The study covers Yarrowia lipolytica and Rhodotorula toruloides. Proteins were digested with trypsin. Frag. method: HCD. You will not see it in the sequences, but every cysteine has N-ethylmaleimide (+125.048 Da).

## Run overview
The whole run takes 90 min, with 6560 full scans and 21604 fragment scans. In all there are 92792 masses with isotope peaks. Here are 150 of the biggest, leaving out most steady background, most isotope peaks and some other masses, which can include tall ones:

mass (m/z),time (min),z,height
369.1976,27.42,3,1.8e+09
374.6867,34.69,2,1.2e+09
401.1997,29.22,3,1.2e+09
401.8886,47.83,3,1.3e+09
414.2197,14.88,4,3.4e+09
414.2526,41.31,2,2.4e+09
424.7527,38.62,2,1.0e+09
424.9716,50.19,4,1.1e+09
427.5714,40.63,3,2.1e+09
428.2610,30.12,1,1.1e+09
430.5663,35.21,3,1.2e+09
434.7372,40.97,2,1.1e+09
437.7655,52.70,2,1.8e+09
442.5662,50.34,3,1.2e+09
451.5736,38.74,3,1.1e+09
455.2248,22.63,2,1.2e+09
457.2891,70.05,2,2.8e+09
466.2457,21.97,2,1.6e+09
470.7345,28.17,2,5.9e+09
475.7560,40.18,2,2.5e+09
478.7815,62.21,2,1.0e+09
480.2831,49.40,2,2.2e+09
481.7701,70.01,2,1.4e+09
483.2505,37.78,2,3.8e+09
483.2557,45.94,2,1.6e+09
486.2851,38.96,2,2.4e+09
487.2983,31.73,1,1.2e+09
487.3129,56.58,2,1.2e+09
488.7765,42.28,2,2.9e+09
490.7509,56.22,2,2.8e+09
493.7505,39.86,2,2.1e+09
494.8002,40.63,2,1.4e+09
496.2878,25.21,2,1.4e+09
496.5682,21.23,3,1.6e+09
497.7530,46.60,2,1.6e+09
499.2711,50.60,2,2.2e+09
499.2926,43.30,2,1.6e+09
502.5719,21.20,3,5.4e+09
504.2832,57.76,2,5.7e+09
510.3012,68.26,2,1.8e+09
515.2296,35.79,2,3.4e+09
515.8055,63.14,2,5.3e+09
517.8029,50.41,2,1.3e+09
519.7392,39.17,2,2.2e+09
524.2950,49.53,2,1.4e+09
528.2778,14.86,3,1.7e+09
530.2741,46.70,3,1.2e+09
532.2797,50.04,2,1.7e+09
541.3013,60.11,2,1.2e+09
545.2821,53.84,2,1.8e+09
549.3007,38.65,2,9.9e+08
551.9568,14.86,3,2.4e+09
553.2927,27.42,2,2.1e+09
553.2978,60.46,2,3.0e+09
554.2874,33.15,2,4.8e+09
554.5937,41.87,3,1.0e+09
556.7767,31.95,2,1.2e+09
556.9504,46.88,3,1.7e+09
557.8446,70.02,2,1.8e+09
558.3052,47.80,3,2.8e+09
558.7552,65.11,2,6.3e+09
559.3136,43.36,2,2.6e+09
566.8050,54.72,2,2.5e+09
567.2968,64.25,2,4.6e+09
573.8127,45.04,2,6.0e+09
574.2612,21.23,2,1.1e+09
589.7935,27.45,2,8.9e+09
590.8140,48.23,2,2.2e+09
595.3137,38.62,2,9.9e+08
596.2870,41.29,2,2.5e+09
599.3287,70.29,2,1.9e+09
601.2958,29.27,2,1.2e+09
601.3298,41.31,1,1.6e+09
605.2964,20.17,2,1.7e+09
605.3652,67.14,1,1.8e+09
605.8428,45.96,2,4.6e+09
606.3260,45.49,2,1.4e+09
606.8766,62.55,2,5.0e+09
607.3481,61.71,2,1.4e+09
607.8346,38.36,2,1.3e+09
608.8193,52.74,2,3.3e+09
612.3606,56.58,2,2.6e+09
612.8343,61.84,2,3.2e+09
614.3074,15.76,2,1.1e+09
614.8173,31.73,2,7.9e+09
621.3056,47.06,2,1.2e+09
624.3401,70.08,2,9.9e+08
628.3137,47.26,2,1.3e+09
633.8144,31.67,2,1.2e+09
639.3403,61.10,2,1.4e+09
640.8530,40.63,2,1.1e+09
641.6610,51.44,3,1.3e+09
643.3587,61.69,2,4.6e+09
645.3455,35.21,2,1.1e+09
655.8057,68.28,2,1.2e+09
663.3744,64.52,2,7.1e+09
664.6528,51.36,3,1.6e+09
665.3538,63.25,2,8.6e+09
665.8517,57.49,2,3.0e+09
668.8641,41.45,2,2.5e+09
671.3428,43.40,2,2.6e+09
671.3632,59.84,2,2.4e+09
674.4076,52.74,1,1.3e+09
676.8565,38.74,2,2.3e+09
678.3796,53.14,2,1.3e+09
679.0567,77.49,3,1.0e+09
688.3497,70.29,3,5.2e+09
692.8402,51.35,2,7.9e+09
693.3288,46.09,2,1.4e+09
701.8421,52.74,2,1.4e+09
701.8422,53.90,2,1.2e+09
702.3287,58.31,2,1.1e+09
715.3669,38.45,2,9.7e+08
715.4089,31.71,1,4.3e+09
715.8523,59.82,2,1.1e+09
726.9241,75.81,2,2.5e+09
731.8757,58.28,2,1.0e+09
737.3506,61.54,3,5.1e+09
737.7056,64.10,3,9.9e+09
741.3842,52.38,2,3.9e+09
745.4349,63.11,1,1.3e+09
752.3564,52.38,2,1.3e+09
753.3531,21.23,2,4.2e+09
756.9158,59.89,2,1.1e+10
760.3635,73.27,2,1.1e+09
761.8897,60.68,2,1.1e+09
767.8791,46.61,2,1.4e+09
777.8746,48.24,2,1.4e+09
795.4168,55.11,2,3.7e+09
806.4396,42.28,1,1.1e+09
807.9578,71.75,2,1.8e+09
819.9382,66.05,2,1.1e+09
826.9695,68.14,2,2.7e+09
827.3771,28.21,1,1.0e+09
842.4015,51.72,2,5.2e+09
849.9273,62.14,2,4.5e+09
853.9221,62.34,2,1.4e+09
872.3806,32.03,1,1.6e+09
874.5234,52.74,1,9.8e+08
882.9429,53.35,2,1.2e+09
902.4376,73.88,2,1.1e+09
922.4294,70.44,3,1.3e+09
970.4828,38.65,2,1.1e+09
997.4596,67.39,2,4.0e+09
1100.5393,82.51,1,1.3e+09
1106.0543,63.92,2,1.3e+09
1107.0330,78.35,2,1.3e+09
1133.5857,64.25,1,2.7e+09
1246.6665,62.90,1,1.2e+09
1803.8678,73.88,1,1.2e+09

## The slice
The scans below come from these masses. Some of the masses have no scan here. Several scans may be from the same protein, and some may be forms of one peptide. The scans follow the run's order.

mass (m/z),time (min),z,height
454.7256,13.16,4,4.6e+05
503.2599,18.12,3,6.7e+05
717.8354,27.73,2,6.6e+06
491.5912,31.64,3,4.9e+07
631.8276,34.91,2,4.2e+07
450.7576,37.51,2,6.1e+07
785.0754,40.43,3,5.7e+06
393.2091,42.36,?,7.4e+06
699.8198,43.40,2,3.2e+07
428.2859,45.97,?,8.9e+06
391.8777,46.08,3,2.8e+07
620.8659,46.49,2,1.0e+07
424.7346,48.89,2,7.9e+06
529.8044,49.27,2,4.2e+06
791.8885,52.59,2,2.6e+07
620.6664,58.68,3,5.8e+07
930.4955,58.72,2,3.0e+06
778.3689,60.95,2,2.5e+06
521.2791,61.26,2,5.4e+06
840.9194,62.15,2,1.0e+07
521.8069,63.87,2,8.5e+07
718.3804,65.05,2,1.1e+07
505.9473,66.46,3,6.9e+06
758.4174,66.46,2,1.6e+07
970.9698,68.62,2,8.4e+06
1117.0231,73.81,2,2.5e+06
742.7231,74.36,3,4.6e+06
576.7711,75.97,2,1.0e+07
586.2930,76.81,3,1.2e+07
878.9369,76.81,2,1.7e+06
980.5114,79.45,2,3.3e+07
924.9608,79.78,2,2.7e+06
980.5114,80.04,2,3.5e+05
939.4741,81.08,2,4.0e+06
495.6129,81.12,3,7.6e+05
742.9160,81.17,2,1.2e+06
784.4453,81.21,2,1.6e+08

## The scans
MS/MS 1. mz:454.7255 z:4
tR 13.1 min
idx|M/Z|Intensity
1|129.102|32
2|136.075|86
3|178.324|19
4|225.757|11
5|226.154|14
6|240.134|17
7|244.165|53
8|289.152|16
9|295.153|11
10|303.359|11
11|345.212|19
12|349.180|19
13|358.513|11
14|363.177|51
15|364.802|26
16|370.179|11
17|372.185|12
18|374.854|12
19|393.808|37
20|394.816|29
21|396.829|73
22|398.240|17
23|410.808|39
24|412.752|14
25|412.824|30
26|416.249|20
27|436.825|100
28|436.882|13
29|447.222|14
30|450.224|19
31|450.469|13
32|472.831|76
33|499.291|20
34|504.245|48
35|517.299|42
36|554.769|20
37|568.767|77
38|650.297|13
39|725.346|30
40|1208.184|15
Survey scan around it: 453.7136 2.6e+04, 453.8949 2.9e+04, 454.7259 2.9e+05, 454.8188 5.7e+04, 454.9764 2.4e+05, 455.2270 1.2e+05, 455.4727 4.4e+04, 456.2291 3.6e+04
Explained peaks: 244.165 y2 | 345.212 y3 | 416.249 y4 | 517.299 y5 | 240.134 b2 | 725.346 b7 | 363.177 b7²⁺ | 447.222 b9²⁺ | 504.245 b10²⁺ | 568.767 b11²⁺ | 650.297 b12²⁺ | 129.102 y1-H2O | 226.154 y2-H2O | 398.240 y4-H2O | 499.291 y5-H2O | 450.224 parent-H2O⁴⁺ | 450.469 parent-NH3⁴⁺ | 136.075 Imm-Y
Match: (-18.01)-EKPHGGHPANEYTATPK, tentative
Protein: Pyruvate dehydrogenase X component (Rt10032_c24g6707, A0A511KQN4), if the peptide is right

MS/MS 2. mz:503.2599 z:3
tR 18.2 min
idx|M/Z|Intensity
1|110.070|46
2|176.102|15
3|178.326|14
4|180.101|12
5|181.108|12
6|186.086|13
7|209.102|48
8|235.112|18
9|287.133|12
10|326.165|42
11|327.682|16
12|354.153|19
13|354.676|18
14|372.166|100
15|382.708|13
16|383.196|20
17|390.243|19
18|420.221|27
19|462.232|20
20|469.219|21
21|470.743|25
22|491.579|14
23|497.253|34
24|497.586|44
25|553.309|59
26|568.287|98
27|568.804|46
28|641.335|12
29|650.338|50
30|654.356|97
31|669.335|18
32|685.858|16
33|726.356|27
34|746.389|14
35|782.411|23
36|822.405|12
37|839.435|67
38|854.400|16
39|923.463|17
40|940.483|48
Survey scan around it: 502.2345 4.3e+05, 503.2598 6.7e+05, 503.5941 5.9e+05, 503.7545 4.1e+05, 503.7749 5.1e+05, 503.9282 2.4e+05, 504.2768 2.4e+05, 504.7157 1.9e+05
Explained peaks: 390.243 y3 | 553.309 y4 | 654.356 y5 | 327.682 y5²⁺ | 782.411 y6 | 839.435 y7 | 420.221 y7²⁺ | 940.483 y8 | 470.743 y8²⁺ | 568.804 y10²⁺ | 650.338 y11²⁺ | 685.858 y12²⁺ | 209.102 b2 | 372.166 b3 | 469.219 b4 | 235.112 b4²⁺ | 568.287 b5 | 669.335 b6 | 726.356 b7 | 382.708 y6-H2O²⁺ | 383.196 y6-NH3²⁺ | 822.405 y7-NH3 | 923.463 y8-NH3 | 462.232 y8-NH3²⁺ | 641.335 y11-H2O²⁺ | 354.153 b3-H2O | 326.165 b6-H2O²⁺ | 354.676 b7-H2O²⁺ | 181.108 a2 | 497.253 parent-H2O³⁺ | 497.586 parent-NH3³⁺ | 186.086 int GQ | 287.133 int TGQ | 110.070 Imm-H
Match: HAYPVTGQTYSRK, firm
Protein: Adenylosuccinate lyase (RHTO0S_03e01728g, A0A061AKE8)

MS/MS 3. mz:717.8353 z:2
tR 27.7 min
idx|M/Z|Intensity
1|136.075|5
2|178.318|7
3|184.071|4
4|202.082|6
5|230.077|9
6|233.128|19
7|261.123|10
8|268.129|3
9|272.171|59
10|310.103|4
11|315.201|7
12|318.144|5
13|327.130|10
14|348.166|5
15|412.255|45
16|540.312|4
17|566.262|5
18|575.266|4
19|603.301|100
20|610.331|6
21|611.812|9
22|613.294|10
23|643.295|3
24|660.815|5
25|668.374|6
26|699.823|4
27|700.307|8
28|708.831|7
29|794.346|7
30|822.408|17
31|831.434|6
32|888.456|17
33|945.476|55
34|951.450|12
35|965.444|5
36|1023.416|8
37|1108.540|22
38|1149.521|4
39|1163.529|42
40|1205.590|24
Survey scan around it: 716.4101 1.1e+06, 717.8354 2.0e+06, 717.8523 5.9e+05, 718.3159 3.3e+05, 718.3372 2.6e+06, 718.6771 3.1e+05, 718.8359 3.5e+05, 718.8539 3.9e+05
Explained peaks: 315.201 y3 | 412.255 y4 | 540.312 y5 | 668.374 y6 | 831.434 y7 | 888.456 y8 | 945.476 y9 | 1108.540 y10 | 1205.590 y11 | 603.301 y11²⁺ | 660.815 y12²⁺ | 230.077 b2 | 327.130 b3 | 1023.416 b9 | 310.103 b3-NH3 | 202.082 a2 | 708.831 parent-H2O²⁺ | 233.128 int PY-CO | 261.123 int PY | 318.144 int PYG | 136.075 Imm-Y
Match: NDPYGGYQQPPAK, firm
Protein: Protein kinase-like domain-containing protein (FGENESH: predicted gene_8.143, A0A0K3CIG7)

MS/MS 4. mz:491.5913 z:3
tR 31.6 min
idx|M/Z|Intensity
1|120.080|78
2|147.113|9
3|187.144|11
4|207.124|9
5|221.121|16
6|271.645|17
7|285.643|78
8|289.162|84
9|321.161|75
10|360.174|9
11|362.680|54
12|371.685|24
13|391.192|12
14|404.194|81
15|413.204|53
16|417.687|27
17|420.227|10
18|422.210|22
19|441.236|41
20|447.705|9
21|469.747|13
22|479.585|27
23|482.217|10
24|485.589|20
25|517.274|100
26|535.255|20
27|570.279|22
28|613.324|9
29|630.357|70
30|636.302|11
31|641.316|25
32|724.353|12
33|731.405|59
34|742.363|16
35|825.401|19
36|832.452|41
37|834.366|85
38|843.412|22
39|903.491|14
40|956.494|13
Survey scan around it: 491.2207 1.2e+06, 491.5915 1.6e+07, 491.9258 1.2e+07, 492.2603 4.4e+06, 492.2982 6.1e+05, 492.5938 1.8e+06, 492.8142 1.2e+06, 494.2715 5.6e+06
Explained peaks: 289.162 y2 | 517.274 y4 | 630.357 y5 | 731.405 y6 | 832.452 y7 | 903.491 y8 | 441.236 b3 | 221.121 b3²⁺ | 570.279 b4 | 285.643 b4²⁺ | 641.316 b5 | 321.161 b5²⁺ | 742.363 b6 | 371.685 b6²⁺ | 843.412 b7 | 422.210 b7²⁺ | 956.494 b8 | 724.353 b6-H2O | 362.680 b6-H2O²⁺ | 825.401 b7-H2O | 413.204 b7-H2O²⁺ | 469.747 b8-H2O²⁺ | 613.324 a5 | 485.589 parent-H2O³⁺ | 120.080 Imm-F
Match: RFHEATTLIDNR, firm
Protein: Phospholipid-transporting ATPase (AAT19DRAFT_15426, A0A2T0A784)

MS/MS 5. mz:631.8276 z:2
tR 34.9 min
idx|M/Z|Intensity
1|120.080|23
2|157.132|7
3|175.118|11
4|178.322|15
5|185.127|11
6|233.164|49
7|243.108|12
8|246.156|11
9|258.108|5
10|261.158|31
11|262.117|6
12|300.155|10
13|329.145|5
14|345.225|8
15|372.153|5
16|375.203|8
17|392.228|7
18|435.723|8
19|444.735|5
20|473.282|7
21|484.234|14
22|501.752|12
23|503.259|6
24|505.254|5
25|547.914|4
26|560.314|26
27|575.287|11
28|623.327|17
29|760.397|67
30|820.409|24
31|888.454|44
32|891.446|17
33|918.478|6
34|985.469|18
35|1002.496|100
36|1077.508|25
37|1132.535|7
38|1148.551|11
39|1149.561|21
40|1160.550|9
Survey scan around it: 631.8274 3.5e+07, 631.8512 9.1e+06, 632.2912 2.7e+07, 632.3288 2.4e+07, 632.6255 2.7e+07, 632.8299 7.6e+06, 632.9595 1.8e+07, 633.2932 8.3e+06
Explained peaks: 175.118 y1 | 246.156 y2 | 345.225 y3 | 473.282 y4 | 560.314 y5 | 760.397 y7 | 888.454 y8 | 444.735 y8²⁺ | 1002.496 y9 | 501.752 y9²⁺ | 1149.561 y10 | 575.287 y10²⁺ | 261.158 b2 | 375.203 b3 | 503.259 b4 | 435.723 y8-H2O²⁺ | 985.469 y9-NH3 | 1132.535 y10-NH3 | 233.164 a2 | 243.108 int NQ | 258.108 int QE | 262.117 int FN | 329.145 int QEA | 372.153 int NQE | 120.080 Imm-F
Match: IFNQEASQVAR, firm
Protein: Chaperone regulator (FGENESH: predicted gene_3.53, A0A0K3CEW6)
Apparently also in the isolation window: IADAASEVAESAK, charge 2, m/z 631.32; its peaks: 185.127 b2 | 300.155 b3 | 820.409 y8 | 891.446 y9 | 1077.508 y11

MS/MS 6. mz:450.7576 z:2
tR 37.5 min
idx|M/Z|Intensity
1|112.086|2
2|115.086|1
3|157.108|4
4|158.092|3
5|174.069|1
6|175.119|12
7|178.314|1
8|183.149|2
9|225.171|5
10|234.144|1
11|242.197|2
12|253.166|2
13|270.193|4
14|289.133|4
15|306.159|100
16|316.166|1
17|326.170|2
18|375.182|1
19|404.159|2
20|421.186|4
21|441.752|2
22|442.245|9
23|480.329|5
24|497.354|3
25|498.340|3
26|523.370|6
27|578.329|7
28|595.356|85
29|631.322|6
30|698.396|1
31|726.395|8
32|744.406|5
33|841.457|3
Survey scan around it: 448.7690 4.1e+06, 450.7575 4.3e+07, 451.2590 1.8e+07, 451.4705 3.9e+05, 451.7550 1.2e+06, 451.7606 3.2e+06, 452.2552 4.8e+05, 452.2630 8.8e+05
Explained peaks: 175.119 y1 | 306.159 y2 | 421.186 y3 | 631.322 y5 | 316.166 y5²⁺ | 744.406 y6 | 270.193 b2 | 480.329 b4 | 595.356 b5 | 726.395 b6 | 157.108 y1-H2O | 158.092 y1-NH3 | 289.133 y2-NH3 | 404.159 y3-NH3 | 253.166 b2-NH3 | 578.329 b5-NH3 | 242.197 a2 | 698.396 a6 | 441.752 parent-H2O²⁺ | 442.245 parent-NH3²⁺ | 326.170 int PLD | 112.086 Imm-R-NH3
Match: RLPLDMR, firm
Protein: BY PROTMAP: gi|342321156|gb|EGU13091.1| putative Ribosomal protein L35 [Rhodotorula glutinis ATCC 204091] (FGENESH: predicted gene_12.250, A0A0K3CKP0)

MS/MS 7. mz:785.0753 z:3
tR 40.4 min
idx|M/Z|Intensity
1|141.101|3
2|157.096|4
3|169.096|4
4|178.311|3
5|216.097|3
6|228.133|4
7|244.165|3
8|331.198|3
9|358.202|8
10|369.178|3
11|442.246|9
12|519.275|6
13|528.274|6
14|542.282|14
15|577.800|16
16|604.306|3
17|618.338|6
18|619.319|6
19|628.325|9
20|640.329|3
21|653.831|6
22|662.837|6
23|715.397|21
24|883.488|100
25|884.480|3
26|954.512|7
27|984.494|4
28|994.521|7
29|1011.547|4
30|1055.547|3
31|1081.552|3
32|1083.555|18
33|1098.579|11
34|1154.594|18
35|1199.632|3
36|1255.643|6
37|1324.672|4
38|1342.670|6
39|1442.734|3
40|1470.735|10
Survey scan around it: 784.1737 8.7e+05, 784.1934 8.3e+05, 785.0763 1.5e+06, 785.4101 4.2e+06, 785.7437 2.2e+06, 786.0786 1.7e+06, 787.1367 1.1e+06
Explained peaks: 244.165 y2 | 331.198 y3 | 519.275 y5 | 1011.547 y10 | 1098.579 y11 | 1199.632 y12 | 157.096 b2 | 228.133 b3 | 618.338 b6 | 715.397 b7 | 358.202 b7²⁺ | 883.488 b9 | 442.246 b9²⁺ | 954.512 b10 | 1083.555 b11 | 542.282 b11²⁺ | 1154.594 b12 | 577.800 b12²⁺ | 1255.643 b13 | 628.325 b13²⁺ | 1342.670 b14 | 1470.735 b15 | 1055.547 b22²⁺ | 994.521 y10-NH3 | 1081.552 y11-NH3 | 619.319 b13-H2O²⁺ | 1324.672 b14-H2O | 662.837 b14-H2O²⁺ | 1442.734 a15 | 141.101 int PA-CO | 169.096 int PA | 216.097 int SQ | 369.178 int APAE
Match: VGAFSRPAPAEATSQPAPVSTSPK, firm
Protein: Uncharacterized protein (AAT19DRAFT_14994, A0A2T0A9E6)

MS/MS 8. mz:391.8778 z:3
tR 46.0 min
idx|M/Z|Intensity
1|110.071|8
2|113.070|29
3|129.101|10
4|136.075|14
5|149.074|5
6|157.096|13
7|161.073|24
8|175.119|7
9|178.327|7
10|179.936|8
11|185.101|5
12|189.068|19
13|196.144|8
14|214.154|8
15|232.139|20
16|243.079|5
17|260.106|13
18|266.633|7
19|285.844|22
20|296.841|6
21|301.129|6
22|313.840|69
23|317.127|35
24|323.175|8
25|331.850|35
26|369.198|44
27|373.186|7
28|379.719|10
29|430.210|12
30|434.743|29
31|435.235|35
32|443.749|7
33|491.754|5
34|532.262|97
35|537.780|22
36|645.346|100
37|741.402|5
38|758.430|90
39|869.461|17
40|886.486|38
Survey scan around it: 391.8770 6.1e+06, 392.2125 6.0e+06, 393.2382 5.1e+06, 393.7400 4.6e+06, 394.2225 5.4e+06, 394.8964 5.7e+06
Explained peaks: 175.119 y1 | 232.139 y2 | 369.198 y3 | 185.101 y3²⁺ | 532.262 y4 | 266.633 y4²⁺ | 645.346 y5 | 323.175 y5²⁺ | 758.430 y6 | 379.719 y6²⁺ | 886.486 y7 | 443.749 y7²⁺ | 537.780 y9²⁺ | 157.096 b2 | 741.402 y6-NH3 | 869.461 y7-NH3 | 435.235 y7-NH3²⁺ | 129.101 a2 | 161.073 int GM-CO | 189.068 int GM | 260.106 int MQ | 301.129 int YH | 317.127 int GMQ | 430.210 int GMQL | 110.071 Imm-H | 136.075 Imm-Y
Match: VGMQLLYHGR, firm
Protein: phosphatidylserine decarboxylase (FGENESH: predicted gene_13.57, A0A0K3CT30)

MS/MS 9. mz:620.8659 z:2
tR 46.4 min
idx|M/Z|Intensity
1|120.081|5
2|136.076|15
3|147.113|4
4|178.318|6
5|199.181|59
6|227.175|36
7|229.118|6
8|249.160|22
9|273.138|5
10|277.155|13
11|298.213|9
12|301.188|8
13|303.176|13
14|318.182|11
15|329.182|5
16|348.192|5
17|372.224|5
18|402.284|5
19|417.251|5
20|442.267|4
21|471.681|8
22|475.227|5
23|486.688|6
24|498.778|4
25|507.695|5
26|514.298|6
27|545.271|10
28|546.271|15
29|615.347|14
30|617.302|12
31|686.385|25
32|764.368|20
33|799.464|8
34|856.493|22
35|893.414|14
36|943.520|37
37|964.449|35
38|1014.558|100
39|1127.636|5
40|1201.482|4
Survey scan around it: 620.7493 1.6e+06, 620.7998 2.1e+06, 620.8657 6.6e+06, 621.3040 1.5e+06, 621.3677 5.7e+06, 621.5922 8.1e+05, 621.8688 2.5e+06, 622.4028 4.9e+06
Explained peaks: 147.113 y1 | 301.188 y3 | 372.224 y4 | 514.298 y6 | 615.347 y7 | 686.385 y8 | 799.464 y9 | 856.493 y10 | 943.520 y11 | 1014.558 y12 | 1127.636 y13 | 227.175 b2 | 298.213 b3 | 442.267 b5 | 498.778 y12-H2O²⁺ | 199.181 a2 | 329.182 int IASG
Match: IIASGLATAAAGPK, firm
Protein: Pyruvate dehydrogenase X component (Rt10032_c24g6707, A0A511KQN4)

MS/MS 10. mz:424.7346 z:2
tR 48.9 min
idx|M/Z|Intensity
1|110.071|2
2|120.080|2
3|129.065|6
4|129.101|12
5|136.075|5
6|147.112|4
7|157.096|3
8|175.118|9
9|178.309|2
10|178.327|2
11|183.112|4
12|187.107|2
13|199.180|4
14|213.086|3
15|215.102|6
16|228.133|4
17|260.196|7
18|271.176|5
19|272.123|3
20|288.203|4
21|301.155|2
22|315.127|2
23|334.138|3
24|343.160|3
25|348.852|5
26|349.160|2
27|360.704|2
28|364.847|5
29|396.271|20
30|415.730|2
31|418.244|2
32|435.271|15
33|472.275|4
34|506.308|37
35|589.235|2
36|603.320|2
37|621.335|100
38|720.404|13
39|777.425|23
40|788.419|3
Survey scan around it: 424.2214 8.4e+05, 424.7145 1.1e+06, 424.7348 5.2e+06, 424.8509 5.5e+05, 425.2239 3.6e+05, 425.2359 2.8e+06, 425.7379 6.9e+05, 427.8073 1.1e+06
Explained peaks: 175.118 y1 | 288.203 y2 | 435.271 y3 | 506.308 y4 | 621.335 y5 | 720.404 y6 | 360.704 y6²⁺ | 777.425 y7 | 129.065 b2 | 228.133 b3 | 343.160 b4 | 271.176 y2-NH3 | 418.244 y3-NH3 | 603.320 y5-H2O | 415.730 parent-H2O²⁺ | 129.101 int GV-CO | 157.096 int GV | 187.107 int VD-CO | 215.102 int VD | 272.123 int GVD | 334.138 int DAF | 120.080 Imm-F
Match: AGVDAFIR, firm
Protein: 2,4-dienoyl-CoA reductase [(3E)-enoyl-CoA-producing] (FGENESH: predicted gene_3.418, A0A0K3CFX8)

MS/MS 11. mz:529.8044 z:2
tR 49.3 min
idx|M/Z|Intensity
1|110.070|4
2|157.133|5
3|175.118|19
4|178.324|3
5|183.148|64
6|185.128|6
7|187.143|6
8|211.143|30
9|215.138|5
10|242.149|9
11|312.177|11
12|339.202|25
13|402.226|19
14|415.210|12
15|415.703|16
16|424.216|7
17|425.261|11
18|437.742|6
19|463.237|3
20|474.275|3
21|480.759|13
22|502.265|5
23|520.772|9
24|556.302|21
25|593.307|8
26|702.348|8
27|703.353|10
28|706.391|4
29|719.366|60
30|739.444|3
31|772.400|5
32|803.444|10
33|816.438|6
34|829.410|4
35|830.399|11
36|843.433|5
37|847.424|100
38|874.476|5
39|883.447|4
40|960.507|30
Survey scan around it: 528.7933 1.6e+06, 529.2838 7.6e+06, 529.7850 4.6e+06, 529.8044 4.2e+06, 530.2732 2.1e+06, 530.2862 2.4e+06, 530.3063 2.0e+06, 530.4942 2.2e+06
Explained peaks: 175.118 y1 | 593.307 y5 | 706.391 y6 | 803.444 y7 | 402.226 y7²⁺ | 874.476 y8 | 437.742 y8²⁺ | 185.128 b2 | 739.444 y7-CH4SO | 157.133 a2
Match: AIAPITGM(+15.99)LR, good
Protein: Cytochrome c oxidase subunit 9, mitochondrial (FGENESH: predicted gene_16.163, A0A0K3CVF5)

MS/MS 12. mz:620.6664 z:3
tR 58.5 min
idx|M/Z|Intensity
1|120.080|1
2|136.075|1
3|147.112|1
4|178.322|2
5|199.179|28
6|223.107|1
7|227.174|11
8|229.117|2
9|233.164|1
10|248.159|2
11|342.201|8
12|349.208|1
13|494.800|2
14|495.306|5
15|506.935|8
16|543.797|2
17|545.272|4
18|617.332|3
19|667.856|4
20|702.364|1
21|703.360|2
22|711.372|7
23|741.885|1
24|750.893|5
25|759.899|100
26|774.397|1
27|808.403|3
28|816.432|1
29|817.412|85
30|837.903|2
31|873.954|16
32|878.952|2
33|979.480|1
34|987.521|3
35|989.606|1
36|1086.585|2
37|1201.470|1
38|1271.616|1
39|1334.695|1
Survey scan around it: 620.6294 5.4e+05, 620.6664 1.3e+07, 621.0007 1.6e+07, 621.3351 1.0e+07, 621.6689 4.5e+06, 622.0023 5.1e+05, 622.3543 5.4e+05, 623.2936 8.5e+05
Explained peaks: 147.112 y1 | 248.159 y2 | 349.208 y3 | 703.360 y6 | 987.521 y9 | 617.332 y11²⁺ | 1334.695 y12 | 667.856 y12²⁺ | 711.372 y13²⁺ | 759.899 y14²⁺ | 506.935 y14³⁺ | 817.412 y15²⁺ | 545.272 y15³⁺ | 873.954 y16²⁺ | 227.174 b2 | 342.201 b3 | 774.397 b7 | 1086.585 b10 | 543.797 b10²⁺ | 702.364 y13-H2O²⁺ | 750.893 y14-H2O²⁺ | 808.403 y15-H2O²⁺ | 199.179 a2 | 229.117 int LD | 120.080 Imm-F
Match: LLDPSTFVGRAPEQTTK, firm
Protein: Adenylosuccinate lyase (RHTO0S_03e01728g, A0A061AKE8)

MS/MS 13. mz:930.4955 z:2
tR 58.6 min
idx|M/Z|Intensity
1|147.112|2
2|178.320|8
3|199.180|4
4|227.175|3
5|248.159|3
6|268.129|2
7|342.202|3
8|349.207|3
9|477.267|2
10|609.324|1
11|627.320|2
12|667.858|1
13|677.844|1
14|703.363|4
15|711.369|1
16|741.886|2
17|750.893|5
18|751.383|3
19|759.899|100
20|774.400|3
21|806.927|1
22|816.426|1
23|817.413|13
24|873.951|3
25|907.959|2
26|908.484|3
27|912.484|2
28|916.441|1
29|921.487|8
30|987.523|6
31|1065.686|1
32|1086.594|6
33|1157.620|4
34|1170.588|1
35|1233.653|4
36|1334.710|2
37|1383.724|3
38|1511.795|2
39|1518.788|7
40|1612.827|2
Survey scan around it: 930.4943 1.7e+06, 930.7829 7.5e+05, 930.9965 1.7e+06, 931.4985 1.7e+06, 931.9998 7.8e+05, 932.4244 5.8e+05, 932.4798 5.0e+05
Same neutral mass as scan 12, at another charge and at about the same time. Shared peaks include that scan's y6, y9, y12, y12²⁺, y13²⁺, y14²⁺, y15²⁺ and y16²⁺.
Explained peaks: 147.112 y1 | 248.159 y2 | 349.207 y3 | 477.267 y4 | 703.363 y6 | 987.523 y9 | 1233.653 y11 | 1334.710 y12 | 667.858 y12²⁺ | 711.369 y13²⁺ | 1518.788 y14 | 759.899 y14²⁺ | 817.413 y15²⁺ | 873.951 y16²⁺ | 227.175 b2 | 342.202 b3 | 774.400 b7 | 1086.594 b10 | 1157.620 b11 | 1383.724 b13 | 1511.795 b14 | 1612.827 b15 | 806.927 b15²⁺ | 750.893 y14-H2O²⁺ | 751.383 y14-NH3²⁺ | 609.324 b6-H2O | 912.484 b9-H2O | 199.180 a2 | 921.487 parent-H2O²⁺
Match: LLDPSTFVGRAPEQTTK, firm
Protein: Adenylosuccinate lyase (RHTO0S_03e01728g, A0A061AKE8)

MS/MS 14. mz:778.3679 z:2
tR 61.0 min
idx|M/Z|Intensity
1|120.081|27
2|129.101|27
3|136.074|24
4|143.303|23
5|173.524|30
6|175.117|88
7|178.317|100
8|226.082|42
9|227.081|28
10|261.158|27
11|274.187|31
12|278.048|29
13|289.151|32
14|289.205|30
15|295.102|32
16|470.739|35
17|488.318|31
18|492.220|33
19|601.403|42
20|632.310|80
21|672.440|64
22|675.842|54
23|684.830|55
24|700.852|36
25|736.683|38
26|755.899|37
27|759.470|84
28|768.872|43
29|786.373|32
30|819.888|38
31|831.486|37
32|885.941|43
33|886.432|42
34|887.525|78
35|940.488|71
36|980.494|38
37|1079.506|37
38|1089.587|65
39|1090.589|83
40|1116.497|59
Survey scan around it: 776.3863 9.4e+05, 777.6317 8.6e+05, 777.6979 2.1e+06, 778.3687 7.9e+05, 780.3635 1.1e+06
Explained peaks: -
Match: no reliable match

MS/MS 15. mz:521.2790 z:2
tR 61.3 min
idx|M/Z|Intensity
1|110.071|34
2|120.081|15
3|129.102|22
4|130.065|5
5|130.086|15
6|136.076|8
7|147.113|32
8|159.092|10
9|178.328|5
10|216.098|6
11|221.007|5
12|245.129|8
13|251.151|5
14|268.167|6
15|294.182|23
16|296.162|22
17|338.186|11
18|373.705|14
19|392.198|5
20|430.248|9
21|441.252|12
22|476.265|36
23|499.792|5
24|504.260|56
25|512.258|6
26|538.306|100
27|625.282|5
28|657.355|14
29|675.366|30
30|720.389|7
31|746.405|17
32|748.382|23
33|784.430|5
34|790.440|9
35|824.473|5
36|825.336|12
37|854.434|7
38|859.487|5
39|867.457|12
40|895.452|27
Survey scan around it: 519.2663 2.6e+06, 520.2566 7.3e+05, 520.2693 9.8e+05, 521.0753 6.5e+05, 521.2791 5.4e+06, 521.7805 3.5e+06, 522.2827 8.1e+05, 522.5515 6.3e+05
Explained peaks: 147.113 y1 | 294.182 y2 | 441.252 y3 | 538.306 y4 | 675.366 y5 | 338.186 y5²⁺ | 746.405 y6 | 373.705 y6²⁺ | 859.487 y7 | 430.248 y7²⁺ | 296.162 b3 | 504.260 b5 | 748.382 b7 | 895.452 b8 | 129.102 y1-H2O | 130.086 y1-NH3 | 268.167 a3 | 476.265 a5 | 720.389 a7 | 867.457 a8 | 245.129 int PF | 392.198 int PFF | 110.071 Imm-H | 120.081 Imm-F
Match: (-17.03)-QALAHPFFK, firm
Protein: Protein kinase-like domain-containing protein (FGENESH: predicted gene_8.143, A0A0K3CIG7)

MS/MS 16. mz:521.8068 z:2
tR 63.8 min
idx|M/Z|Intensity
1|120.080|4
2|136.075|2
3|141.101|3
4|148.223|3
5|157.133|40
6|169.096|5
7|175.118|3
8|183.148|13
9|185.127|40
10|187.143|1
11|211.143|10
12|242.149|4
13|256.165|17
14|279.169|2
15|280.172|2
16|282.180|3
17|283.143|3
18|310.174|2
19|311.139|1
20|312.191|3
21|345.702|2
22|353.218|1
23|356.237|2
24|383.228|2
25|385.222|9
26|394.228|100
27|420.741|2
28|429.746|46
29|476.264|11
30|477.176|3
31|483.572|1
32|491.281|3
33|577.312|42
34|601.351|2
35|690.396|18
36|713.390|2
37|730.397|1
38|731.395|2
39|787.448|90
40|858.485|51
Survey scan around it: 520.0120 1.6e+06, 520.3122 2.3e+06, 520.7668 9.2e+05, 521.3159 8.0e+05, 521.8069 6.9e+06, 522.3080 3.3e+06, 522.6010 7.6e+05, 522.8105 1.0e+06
Against scan 11, the neutral mass is about 16.00 Da lighter. The peaks in common include scan 11's b2 and y1. Shifted by that mass, divided by the ion's charge: that scan's y5 to 577.312, y6 to 690.396, y7 to 787.448, y7²⁺ to 394.228, y8 to 858.485.
Explained peaks: 175.118 y1 | 476.264 y4 | 577.312 y5 | 690.396 y6 | 345.702 y6²⁺ | 787.448 y7 | 394.228 y7²⁺ | 858.485 y8 | 429.746 y8²⁺ | 185.127 b2 | 256.165 b3 | 353.218 b4 | 385.222 y7-H2O²⁺ | 420.741 y8-H2O²⁺ | 157.133 a2 | 141.101 int AP-CO | 169.096 int AP | 183.148 int PI-CO | 211.143 int PI | 282.180 int IAP | 312.191 int PIT | 383.228 int APIT
Match: AIAPITGMLR, firm
Protein: Cytochrome c oxidase subunit 9, mitochondrial (FGENESH: predicted gene_16.163, A0A0K3CVF5)

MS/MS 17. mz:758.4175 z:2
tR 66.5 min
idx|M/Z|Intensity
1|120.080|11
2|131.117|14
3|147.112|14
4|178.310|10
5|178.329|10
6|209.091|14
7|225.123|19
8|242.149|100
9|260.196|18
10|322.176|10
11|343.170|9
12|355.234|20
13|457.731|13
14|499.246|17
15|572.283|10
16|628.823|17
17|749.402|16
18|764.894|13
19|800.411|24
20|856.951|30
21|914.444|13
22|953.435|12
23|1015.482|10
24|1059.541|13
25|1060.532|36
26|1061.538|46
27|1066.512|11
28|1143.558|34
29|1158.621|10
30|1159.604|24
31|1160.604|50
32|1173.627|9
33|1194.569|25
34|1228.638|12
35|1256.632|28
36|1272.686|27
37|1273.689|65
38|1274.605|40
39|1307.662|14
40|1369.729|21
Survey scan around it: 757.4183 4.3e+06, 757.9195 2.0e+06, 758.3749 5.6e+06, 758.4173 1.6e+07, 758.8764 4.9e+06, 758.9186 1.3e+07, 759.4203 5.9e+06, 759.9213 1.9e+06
Explained peaks: 147.112 y1 | 260.196 y2 | 343.170 b3 | 914.444 b8 | 457.731 b8²⁺ | 1015.482 b9 | 1143.558 b10 | 572.283 b10²⁺ | 1256.632 b11 | 628.823 b11²⁺ | 1369.729 b12 | 499.246 b9-H2O²⁺ | 1228.638 a11 | 749.402 parent-H2O²⁺ | 355.234 int QIL
Match: RADSWLNATQILK, firm
Protein: BY PROTMAP: gi|472580944|gb|EMS18705.1| transcription factor [Rhodosporidium toruloides NP11] gi|647402669|emb|CDR48882.1| RHTO0S21e00892g1_1 [Rhodosporidium toruloides] (FGENESH: predicted gene_9.83, A0A0K3CNX2)

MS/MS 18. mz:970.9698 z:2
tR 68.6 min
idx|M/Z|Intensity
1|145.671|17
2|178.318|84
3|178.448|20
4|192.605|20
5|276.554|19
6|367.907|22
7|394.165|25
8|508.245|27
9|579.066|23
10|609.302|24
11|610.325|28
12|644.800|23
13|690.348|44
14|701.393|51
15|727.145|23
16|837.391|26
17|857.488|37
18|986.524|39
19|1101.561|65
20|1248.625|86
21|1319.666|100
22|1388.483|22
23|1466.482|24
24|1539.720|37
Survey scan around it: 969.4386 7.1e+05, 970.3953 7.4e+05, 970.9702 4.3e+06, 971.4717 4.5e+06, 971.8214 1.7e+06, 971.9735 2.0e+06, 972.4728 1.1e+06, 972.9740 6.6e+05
Explained peaks: 701.393 y6 | 857.488 y8 | 986.524 y9 | 1101.561 y10 | 1248.625 y11 | 1319.666 y12 | 1539.720 y14
Match: VGTGSGYAFDEGVGLNLER, good
Protein: Phospholipid-transporting ATPase (AAT19DRAFT_15426, A0A2T0A784)

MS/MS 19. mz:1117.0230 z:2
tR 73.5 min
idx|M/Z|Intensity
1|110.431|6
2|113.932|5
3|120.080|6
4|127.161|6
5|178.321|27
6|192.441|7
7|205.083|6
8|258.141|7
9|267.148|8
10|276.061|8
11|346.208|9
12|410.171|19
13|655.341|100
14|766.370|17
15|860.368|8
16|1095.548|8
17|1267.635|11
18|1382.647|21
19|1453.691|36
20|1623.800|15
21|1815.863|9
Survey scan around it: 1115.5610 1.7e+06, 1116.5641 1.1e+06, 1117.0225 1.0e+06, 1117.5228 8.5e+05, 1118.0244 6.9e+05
Explained peaks: 346.208 y3 | 655.341 y6 | 1267.635 y11 | 1382.647 y12 | 1453.691 y13 | 1623.800 y15 | 410.171 b3 | 258.141 y2-NH3 | 766.370 y7-NH3 | 267.148 a2 | 120.080 Imm-F
Match: FFDAEGLADQLENQPPDAQK, good
Protein: Phospholipid-transporting ATPase (AAT19DRAFT_15426, A0A2T0A784)

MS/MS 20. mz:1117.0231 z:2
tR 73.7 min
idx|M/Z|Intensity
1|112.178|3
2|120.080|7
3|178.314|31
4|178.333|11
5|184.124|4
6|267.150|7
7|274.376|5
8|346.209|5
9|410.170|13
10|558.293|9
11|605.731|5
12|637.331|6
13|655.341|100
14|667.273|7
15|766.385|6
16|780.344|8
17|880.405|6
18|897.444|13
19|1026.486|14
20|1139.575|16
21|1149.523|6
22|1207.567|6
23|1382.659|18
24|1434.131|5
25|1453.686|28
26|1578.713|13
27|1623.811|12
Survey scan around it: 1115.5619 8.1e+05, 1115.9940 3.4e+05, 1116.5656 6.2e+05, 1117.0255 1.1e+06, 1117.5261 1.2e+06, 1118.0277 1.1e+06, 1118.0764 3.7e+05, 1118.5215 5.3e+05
The same precursor as scan 19 and at about the same time. Recurring here: that scan's b3, y3, y6, y12, y13 and y15.
Explained peaks: 346.209 y3 | 558.293 y5 | 655.341 y6 | 897.444 y8 | 1026.486 y9 | 1139.575 y10 | 1382.659 y12 | 1453.686 y13 | 1623.811 y15 | 410.170 b3 | 667.273 b6 | 1207.567 b11 | 1578.713 b14 | 637.331 y6-H2O | 267.150 a2 | 120.080 Imm-F
Match: FFDAEGLADQLENQPPDAQK, firm
Protein: Phospholipid-transporting ATPase (AAT19DRAFT_15426, A0A2T0A784)

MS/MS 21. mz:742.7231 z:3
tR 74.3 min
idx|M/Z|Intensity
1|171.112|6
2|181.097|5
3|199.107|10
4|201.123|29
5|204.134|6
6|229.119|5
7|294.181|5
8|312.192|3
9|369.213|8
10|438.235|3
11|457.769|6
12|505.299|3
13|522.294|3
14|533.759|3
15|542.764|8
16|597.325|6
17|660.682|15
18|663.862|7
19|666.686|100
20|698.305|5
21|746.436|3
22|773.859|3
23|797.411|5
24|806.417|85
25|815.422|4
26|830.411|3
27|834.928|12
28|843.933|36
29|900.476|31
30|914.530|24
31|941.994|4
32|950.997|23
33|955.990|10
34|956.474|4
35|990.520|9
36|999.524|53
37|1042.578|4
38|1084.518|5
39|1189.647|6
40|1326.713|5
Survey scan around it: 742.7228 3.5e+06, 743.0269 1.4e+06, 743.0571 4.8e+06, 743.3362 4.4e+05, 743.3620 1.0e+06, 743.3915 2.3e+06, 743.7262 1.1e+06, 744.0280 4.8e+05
Explained peaks: 204.134 y2 | 505.299 y5 | 746.436 y7 | 914.530 y9 | 457.769 y9²⁺ | 1042.578 y10 | 1189.647 y11 | 1326.713 y12 | 663.862 y12²⁺ | 815.422 y14²⁺ | 843.933 y15²⁺ | 900.476 y16²⁺ | 950.997 y17²⁺ | 999.524 y18²⁺ | 666.686 y18³⁺ | 229.119 b2 | 597.325 b6 | 806.417 y14-H2O²⁺ | 834.928 y15-H2O²⁺ | 941.994 y17-H2O²⁺ | 990.520 y18-H2O²⁺ | 522.294 b5-H2O | 201.123 a2 | 171.112 int LG | 181.097 int PT-H2O | 199.107 int PT | 294.181 int LPT-H2O | 312.192 int LPT | 369.213 int PTLG
Match: DLPTLGW(+15.99)THFQPAQLTTVGK, fair
Protein: Adenylosuccinate lyase (RHTO0S_03e01728g, A0A061AKE8), if the peptide is right

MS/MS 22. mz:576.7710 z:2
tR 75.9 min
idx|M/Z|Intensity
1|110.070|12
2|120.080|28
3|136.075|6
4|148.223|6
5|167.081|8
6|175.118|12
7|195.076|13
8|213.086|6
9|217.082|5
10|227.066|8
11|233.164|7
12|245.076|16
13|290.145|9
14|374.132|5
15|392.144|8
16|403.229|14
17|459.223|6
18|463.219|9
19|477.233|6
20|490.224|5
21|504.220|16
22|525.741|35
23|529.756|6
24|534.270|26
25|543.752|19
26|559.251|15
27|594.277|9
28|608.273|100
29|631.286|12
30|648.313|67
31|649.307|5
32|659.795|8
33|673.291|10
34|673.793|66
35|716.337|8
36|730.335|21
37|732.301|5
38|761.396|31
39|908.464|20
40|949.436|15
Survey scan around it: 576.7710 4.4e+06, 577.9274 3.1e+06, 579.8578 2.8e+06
Explained peaks: 175.118 y1 | 290.145 y2 | 403.229 y3 | 534.270 y4 | 648.313 y5 | 761.396 y6 | 908.464 y7 | 245.076 b2 | 392.144 b3 | 631.286 y5-NH3 | 227.066 b2-H2O | 374.132 b3-H2O | 732.301 b6-H2O | 217.082 a2 | 120.080 Imm-F
Match: EDFLNMLDR, firm
Protein: Multifunctional beta-oxidation protein (Rt10032_c25g6750, A0A511KQV6)

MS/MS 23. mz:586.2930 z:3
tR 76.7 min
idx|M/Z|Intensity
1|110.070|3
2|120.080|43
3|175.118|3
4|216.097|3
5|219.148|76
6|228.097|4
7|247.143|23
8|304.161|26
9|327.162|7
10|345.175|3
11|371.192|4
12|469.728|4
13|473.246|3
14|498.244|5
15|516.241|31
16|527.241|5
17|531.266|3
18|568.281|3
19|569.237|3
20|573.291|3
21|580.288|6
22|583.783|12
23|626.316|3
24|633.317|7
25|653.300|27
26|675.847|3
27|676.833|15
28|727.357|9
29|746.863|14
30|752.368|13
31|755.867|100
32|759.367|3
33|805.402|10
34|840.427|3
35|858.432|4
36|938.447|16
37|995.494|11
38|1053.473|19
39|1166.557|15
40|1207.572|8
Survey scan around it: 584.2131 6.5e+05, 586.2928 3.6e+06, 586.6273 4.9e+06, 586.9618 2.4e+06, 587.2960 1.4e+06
Explained peaks: 175.118 y1 | 516.241 y4 | 653.300 y5 | 752.368 y6 | 938.447 y7 | 469.728 y7²⁺ | 1053.473 y8 | 527.241 y8²⁺ | 1166.557 y9 | 583.783 y9²⁺ | 633.317 y10²⁺ | 676.833 y11²⁺ | 755.867 y13²⁺ | 805.402 y14²⁺ | 247.143 b2 | 727.357 b13²⁺ | 746.863 y13-H2O²⁺ | 219.148 a2 | 580.288 parent-H2O³⁺ | 345.175 int VGTS | 110.070 Imm-H | 120.080 Imm-F
Match: FVGTSVLDWVHPDER, firm
Protein: GATA-type domain-containing protein (AAT19DRAFT_12931, A0A2T0AD33)

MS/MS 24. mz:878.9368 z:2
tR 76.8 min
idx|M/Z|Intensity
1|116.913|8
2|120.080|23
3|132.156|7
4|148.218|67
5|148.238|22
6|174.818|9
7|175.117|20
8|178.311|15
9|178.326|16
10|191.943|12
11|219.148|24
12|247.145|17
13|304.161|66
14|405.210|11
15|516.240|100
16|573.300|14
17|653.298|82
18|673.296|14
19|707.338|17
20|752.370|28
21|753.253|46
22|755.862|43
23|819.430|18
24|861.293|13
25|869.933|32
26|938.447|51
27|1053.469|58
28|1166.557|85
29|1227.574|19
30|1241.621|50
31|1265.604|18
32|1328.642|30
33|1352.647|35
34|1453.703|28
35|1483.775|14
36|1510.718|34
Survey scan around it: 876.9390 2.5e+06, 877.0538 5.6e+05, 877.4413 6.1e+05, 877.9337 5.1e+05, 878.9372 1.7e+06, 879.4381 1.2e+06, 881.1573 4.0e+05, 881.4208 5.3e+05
The same neutral mass as scan 23, at another charge and at about the same time. Shared peaks include scan 23's y1, y4, y5, y6, y7, y8, y9 and y13²⁺.
Explained peaks: 175.117 y1 | 516.240 y4 | 653.298 y5 | 752.370 y6 | 938.447 y7 | 1053.469 y8 | 1166.557 y9 | 1265.604 y10 | 1352.647 y11 | 1510.718 y13 | 755.862 y13²⁺ | 247.145 b2 | 304.161 b3 | 405.210 b4 | 819.430 b8 | 1241.621 b11 | 1453.703 b13 | 573.300 b6-H2O | 219.148 a2 | 869.933 parent-H2O²⁺ | 120.080 Imm-F
Match: FVGTSVLDWVHPDER, firm
Protein: GATA-type domain-containing protein (AAT19DRAFT_12931, A0A2T0AD33)

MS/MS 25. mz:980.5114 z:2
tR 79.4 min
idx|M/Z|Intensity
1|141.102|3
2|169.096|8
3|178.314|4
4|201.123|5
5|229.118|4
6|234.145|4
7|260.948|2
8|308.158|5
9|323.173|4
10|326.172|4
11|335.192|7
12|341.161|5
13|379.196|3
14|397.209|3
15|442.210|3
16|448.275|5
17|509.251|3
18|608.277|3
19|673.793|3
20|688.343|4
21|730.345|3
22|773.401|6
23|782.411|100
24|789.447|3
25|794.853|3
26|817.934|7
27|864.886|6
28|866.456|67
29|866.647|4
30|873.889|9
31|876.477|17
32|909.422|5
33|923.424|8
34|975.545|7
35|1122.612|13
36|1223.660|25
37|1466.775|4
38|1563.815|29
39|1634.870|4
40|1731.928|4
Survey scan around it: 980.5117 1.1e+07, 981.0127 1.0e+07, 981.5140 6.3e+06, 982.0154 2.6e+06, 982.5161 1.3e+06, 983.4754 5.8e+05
Explained peaks: 234.145 y2 | 335.192 y3 | 448.275 y4 | 789.447 y7 | 876.477 y8 | 975.545 y9 | 1122.612 y10 | 1223.660 y11 | 1466.775 y13 | 1563.815 y14 | 782.411 y14²⁺ | 817.934 y15²⁺ | 866.456 y16²⁺ | 229.118 b2 | 326.172 b3 | 397.209 b4 | 773.401 y14-H2O²⁺ | 308.158 b3-H2O | 379.196 b4-H2O | 201.123 a2 | 141.102 int PA-CO | 169.096 int PA | 323.173 int PAPG | 341.161 int PGW | 442.210 int PGWT | 509.251 int PAPGW | 688.343 int PGWTFV
Match: EVPAPGWTFVSNQVLTSK, firm
Protein: Phospholipid-transporting ATPase (AAT19DRAFT_15426, A0A2T0A784)

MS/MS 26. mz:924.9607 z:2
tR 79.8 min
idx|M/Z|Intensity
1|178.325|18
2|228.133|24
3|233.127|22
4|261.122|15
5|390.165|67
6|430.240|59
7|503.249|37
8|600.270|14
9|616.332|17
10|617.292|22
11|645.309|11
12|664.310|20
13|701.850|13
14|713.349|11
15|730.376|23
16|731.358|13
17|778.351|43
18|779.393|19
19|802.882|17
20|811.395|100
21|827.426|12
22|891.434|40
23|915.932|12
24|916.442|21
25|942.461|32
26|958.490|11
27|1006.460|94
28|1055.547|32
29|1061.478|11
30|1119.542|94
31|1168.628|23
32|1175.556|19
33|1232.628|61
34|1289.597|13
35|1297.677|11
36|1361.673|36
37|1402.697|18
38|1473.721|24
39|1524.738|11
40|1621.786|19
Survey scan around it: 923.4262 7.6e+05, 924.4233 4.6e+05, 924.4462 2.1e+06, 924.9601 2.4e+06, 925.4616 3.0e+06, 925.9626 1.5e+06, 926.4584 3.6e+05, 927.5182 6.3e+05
Explained peaks: 430.240 y4 | 664.310 y6 | 778.351 y7 | 891.434 y8 | 1006.460 y9 | 1119.542 y10 | 1232.628 y11 | 1361.673 y12 | 1524.738 y13 | 1621.786 y14 | 811.395 y14²⁺ | 228.133 b2 | 617.292 b5 | 730.376 b6 | 958.490 b8 | 942.461 y9-CH4SO | 1055.547 y10-CH4SO | 1168.628 y11-CH4SO | 1297.677 y12-CH4SO | 779.393 y14-CH4SO²⁺ | 802.882 y14-NH3²⁺ | 600.270 b5-NH3 | 713.349 b6-NH3 | 916.442 parent-NH3²⁺ | 233.127 int PY-CO | 261.122 int PY | 390.165 int PYE | 503.249 int PYEI | 616.332 int PYEIL | 731.358 int PYEILD
Match: LNPYEILDLNSM(+15.99)PSAR, firm
Protein: Chaperone regulator (FGENESH: predicted gene_3.53, A0A0K3CEW6)

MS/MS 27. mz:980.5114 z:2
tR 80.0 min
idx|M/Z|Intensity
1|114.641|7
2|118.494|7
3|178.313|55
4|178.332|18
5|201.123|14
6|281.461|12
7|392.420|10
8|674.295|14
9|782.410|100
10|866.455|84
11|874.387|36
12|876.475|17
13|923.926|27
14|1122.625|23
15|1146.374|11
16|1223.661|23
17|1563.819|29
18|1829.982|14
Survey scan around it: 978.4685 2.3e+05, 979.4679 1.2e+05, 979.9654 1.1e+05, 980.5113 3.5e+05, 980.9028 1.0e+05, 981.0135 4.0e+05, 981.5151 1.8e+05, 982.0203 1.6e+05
The same precursor as scan 25. Recurring here: that scan's y8, y11, y14, y14²⁺ and y16²⁺.
Explained peaks: 876.475 y8 | 1223.661 y11 | 1563.819 y14 | 782.410 y14²⁺ | 866.455 y16²⁺ | 201.123 a2
Match: EVPAPGWTFVSNQVLTSK, good
Protein: Phospholipid-transporting ATPase (AAT19DRAFT_15426, A0A2T0A784)

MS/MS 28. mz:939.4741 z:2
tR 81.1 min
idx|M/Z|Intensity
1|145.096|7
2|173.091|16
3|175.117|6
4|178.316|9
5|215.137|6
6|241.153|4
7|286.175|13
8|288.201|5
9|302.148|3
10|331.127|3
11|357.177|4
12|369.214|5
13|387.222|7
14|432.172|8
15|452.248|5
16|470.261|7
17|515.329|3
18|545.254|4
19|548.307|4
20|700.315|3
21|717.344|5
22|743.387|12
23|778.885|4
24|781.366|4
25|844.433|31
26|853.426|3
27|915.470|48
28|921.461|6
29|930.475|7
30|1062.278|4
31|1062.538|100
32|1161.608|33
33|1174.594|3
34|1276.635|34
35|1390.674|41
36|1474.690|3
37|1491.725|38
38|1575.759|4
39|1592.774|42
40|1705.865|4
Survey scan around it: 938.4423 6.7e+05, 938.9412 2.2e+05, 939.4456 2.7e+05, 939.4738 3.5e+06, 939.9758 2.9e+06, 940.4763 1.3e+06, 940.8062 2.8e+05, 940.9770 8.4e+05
Explained peaks: 175.117 y1 | 288.201 y2 | 515.329 y4 | 743.387 y5 | 844.433 y6 | 915.470 y7 | 1062.538 y8 | 1161.608 y9 | 1276.635 y10 | 1390.674 y11 | 1491.725 y12 | 1592.774 y13 | 1705.865 y14 | 853.426 y14²⁺ | 173.091 b2 | 286.175 b3 | 387.222 b4 | 717.344 b7 | 1474.690 y12-NH3 | 1575.759 y13-NH3 | 369.214 b4-H2O | 470.261 b5-H2O | 700.315 b7-NH3 | 145.096 a2 | 930.475 parent-H2O²⁺ | 215.137 int IT | 331.127 int TND | 432.172 int TTND
Match: TAITTNDVFATCQVLR, firm
Protein: histone acetyltransferase (FGENESH: predicted gene_3.577, A0A0K3CCH7)

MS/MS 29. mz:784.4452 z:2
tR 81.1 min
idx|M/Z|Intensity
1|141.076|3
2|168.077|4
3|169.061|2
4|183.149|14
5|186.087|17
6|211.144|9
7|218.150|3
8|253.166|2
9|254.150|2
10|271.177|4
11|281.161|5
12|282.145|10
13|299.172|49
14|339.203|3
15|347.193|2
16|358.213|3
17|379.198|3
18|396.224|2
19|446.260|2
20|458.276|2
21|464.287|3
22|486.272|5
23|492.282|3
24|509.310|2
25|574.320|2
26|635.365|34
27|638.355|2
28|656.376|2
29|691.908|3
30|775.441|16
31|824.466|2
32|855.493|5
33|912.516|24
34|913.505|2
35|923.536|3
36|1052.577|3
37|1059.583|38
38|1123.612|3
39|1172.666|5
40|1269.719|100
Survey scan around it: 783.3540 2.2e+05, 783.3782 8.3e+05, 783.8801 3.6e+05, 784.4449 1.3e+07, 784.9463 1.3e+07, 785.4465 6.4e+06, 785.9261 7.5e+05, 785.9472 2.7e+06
Explained peaks: 218.150 y2 | 347.193 y3 | 446.260 y4 | 574.320 y5 | 855.493 y8 | 912.516 y9 | 1059.583 y10 | 1172.666 y11 | 1269.719 y12 | 635.365 y12²⁺ | 691.908 y13²⁺ | 186.087 b2 | 299.172 b3 | 396.224 b4 | 509.310 b5 | 656.376 b6 | 168.077 b2-H2O | 169.061 b2-NH3 | 281.161 b3-H2O | 282.145 b3-NH3 | 379.198 b4-NH3 | 492.282 b5-NH3 | 271.177 a3 | 775.441 parent-H2O²⁺ | 183.149 int IP-CO | 211.144 int IP | 339.203 int PLQ | 358.213 int PIF | 486.272 int PIFGA | 638.355 int PLQVEA
Match: QGIPIFGAPLQVEAK, firm
Protein: Nucleolar protein 16 (FGENESH: predicted gene_4.180, A0A0K3CCA9)

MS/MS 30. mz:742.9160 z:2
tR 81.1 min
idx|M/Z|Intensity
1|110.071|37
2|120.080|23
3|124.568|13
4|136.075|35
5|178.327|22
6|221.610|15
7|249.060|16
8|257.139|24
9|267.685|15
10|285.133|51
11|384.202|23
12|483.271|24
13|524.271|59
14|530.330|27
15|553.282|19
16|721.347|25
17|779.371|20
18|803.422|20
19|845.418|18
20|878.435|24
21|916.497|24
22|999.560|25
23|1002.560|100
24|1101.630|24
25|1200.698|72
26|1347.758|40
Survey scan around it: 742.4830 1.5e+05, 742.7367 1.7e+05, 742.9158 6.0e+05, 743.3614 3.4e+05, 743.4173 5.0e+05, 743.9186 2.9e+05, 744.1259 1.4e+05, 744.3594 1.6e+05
Explained peaks: 1002.560 y8 | 1101.630 y9 | 1200.698 y10 | 1347.758 y11 | 285.133 b2 | 384.202 b3 | 483.271 b4 | 257.139 a2 | 110.071 Imm-H | 120.080 Imm-F
Match: HFVVPEELIFVR, good
Protein: Proteophosphoglycan ppg4 (FGENESH: predicted gene_3.596, A0A0K3C996)

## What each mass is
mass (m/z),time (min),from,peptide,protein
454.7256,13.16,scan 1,(-18.01)-EKPHGGHPANEYTATPK (uncertain),"Pyruvate dehydrogenase X component (A0A511KQN4), if the peptide is right"
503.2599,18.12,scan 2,HAYPVTGQTYSRK,Adenylosuccinate lyase (A0A061AKE8)
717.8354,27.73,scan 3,NDPYGGYQQPPAK,Protein kinase-like domain-containing protein (A0A0K3CIG7)
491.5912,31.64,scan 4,RFHEATTLIDNR,Phospholipid-transporting ATPase (A0A2T0A784)
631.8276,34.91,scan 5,IFNQEASQVAR,Chaperone regulator (A0A0K3CEW6)
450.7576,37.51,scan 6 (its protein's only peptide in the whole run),RLPLDMR,BY PROTMAP: gi|342321156|gb|EGU13091.1| putative Ribosomal protein L35 [Rhodotorula glutinis ATCC 204091] (A0A0K3CKP0) (rests on one peptide)
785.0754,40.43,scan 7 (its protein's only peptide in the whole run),VGAFSRPAPAEATSQPAPVSTSPK,Uncharacterized protein (A0A2T0A9E6) (rests on one peptide)
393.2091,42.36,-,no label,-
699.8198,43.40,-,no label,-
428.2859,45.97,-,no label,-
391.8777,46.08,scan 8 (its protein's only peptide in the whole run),VGMQLLYHGR,phosphatidylserine decarboxylase (A0A0K3CT30) (rests on one peptide)
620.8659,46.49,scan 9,IIASGLATAAAGPK,Pyruvate dehydrogenase X component (A0A511KQN4)
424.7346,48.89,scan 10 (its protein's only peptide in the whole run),AGVDAFIR,"2,4-dienoyl-CoA reductase [(3E)-enoyl-CoA-producing] (A0A0K3CFX8) (rests on one peptide)"
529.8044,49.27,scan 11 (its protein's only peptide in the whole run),AIAPITGM(+15.99)LR,"Cytochrome c oxidase subunit 9, mitochondrial (A0A0K3CVF5) (rests on one peptide)"
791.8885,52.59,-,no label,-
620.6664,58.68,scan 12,LLDPSTFVGRAPEQTTK,Adenylosuccinate lyase (A0A061AKE8)
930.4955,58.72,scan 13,LLDPSTFVGRAPEQTTK,Adenylosuccinate lyase (A0A061AKE8)
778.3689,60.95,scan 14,no label,-
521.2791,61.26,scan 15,(-17.03)-QALAHPFFK,Protein kinase-like domain-containing protein (A0A0K3CIG7)
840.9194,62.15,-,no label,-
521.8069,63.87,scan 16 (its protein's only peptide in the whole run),AIAPITGMLR,"Cytochrome c oxidase subunit 9, mitochondrial (A0A0K3CVF5) (rests on one peptide)"
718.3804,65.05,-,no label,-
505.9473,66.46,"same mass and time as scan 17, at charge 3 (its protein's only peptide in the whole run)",RADSWLNATQILK,BY PROTMAP: gi|472580944|gb|EMS18705.1| transcription factor [Rhodosporidium toruloides NP11] gi|647402669|emb|CDR48882.1| RHTO0S21e00892g1_1 [Rhodosporidium toruloides] (A0A0K3CNX2) (rests on one peptide)
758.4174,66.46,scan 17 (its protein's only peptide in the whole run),RADSWLNATQILK,BY PROTMAP: gi|472580944|gb|EMS18705.1| transcription factor [Rhodosporidium toruloides NP11] gi|647402669|emb|CDR48882.1| RHTO0S21e00892g1_1 [Rhodosporidium toruloides] (A0A0K3CNX2) (rests on one peptide)
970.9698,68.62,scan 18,VGTGSGYAFDEGVGLNLER,Phospholipid-transporting ATPase (A0A2T0A784)
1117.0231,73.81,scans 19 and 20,FFDAEGLADQLENQPPDAQK,Phospholipid-transporting ATPase (A0A2T0A784)
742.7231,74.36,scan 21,DLPTLGW(+15.99)THFQPAQLTTVGK (uncertain),"Adenylosuccinate lyase (A0A061AKE8), if the peptide is right"
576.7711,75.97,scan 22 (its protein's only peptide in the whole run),EDFLNMLDR,Multifunctional beta-oxidation protein (A0A511KQV6) (rests on one peptide)
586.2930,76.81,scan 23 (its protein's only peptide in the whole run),FVGTSVLDWVHPDER,GATA-type domain-containing protein (A0A2T0AD33) (rests on one peptide)
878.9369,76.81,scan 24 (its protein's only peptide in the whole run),FVGTSVLDWVHPDER,GATA-type domain-containing protein (A0A2T0AD33) (rests on one peptide)
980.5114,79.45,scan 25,EVPAPGWTFVSNQVLTSK,Phospholipid-transporting ATPase (A0A2T0A784)
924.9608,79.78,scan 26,LNPYEILDLNSM(+15.99)PSAR,Chaperone regulator (A0A0K3CEW6)
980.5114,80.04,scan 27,EVPAPGWTFVSNQVLTSK,Phospholipid-transporting ATPase (A0A2T0A784)
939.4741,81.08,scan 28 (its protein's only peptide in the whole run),TAITTNDVFATCQVLR,histone acetyltransferase (A0A0K3CCH7) (rests on one peptide)
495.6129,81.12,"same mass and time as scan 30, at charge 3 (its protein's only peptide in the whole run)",HFVVPEELIFVR,Proteophosphoglycan ppg4 (A0A0K3C996) (rests on one peptide)
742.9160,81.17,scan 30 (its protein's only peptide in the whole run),HFVVPEELIFVR,Proteophosphoglycan ppg4 (A0A0K3C996) (rests on one peptide)
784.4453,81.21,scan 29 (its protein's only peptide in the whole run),QGIPIFGAPLQVEAK,Nucleolar protein 16 (A0A0K3CCA9) (rests on one peptide)

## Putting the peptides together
- Scans 2, 12 and 13: 2 peptides of Adenylosuccinate lyase (RHTO0S_03e01728g, A0A061AKE8). These scans cover residues 230-242 and 439-455 of its 482 residues. Scan 21 may belong here too.
- Scans 3 and 15: 2 peptides of Protein kinase-like domain-containing protein (FGENESH: predicted gene_8.143, A0A0K3CIG7). These scans cover residues 77-89 and 517-525 of its 554 residues.
- Scans 4, 18, 19, 20, 25 and 27: 4 peptides of Phospholipid-transporting ATPase (AAT19DRAFT_15426, A0A2T0A784). These scans cover residues 88-105, 926-937, 1034-1053 and 1525-1543 of its 1638 residues.
- Scans 5 and 26: 2 peptides of Chaperone regulator (FGENESH: predicted gene_3.53, A0A0K3CEW6). These scans cover residues 51-61 and 74-89 of its 260 residues.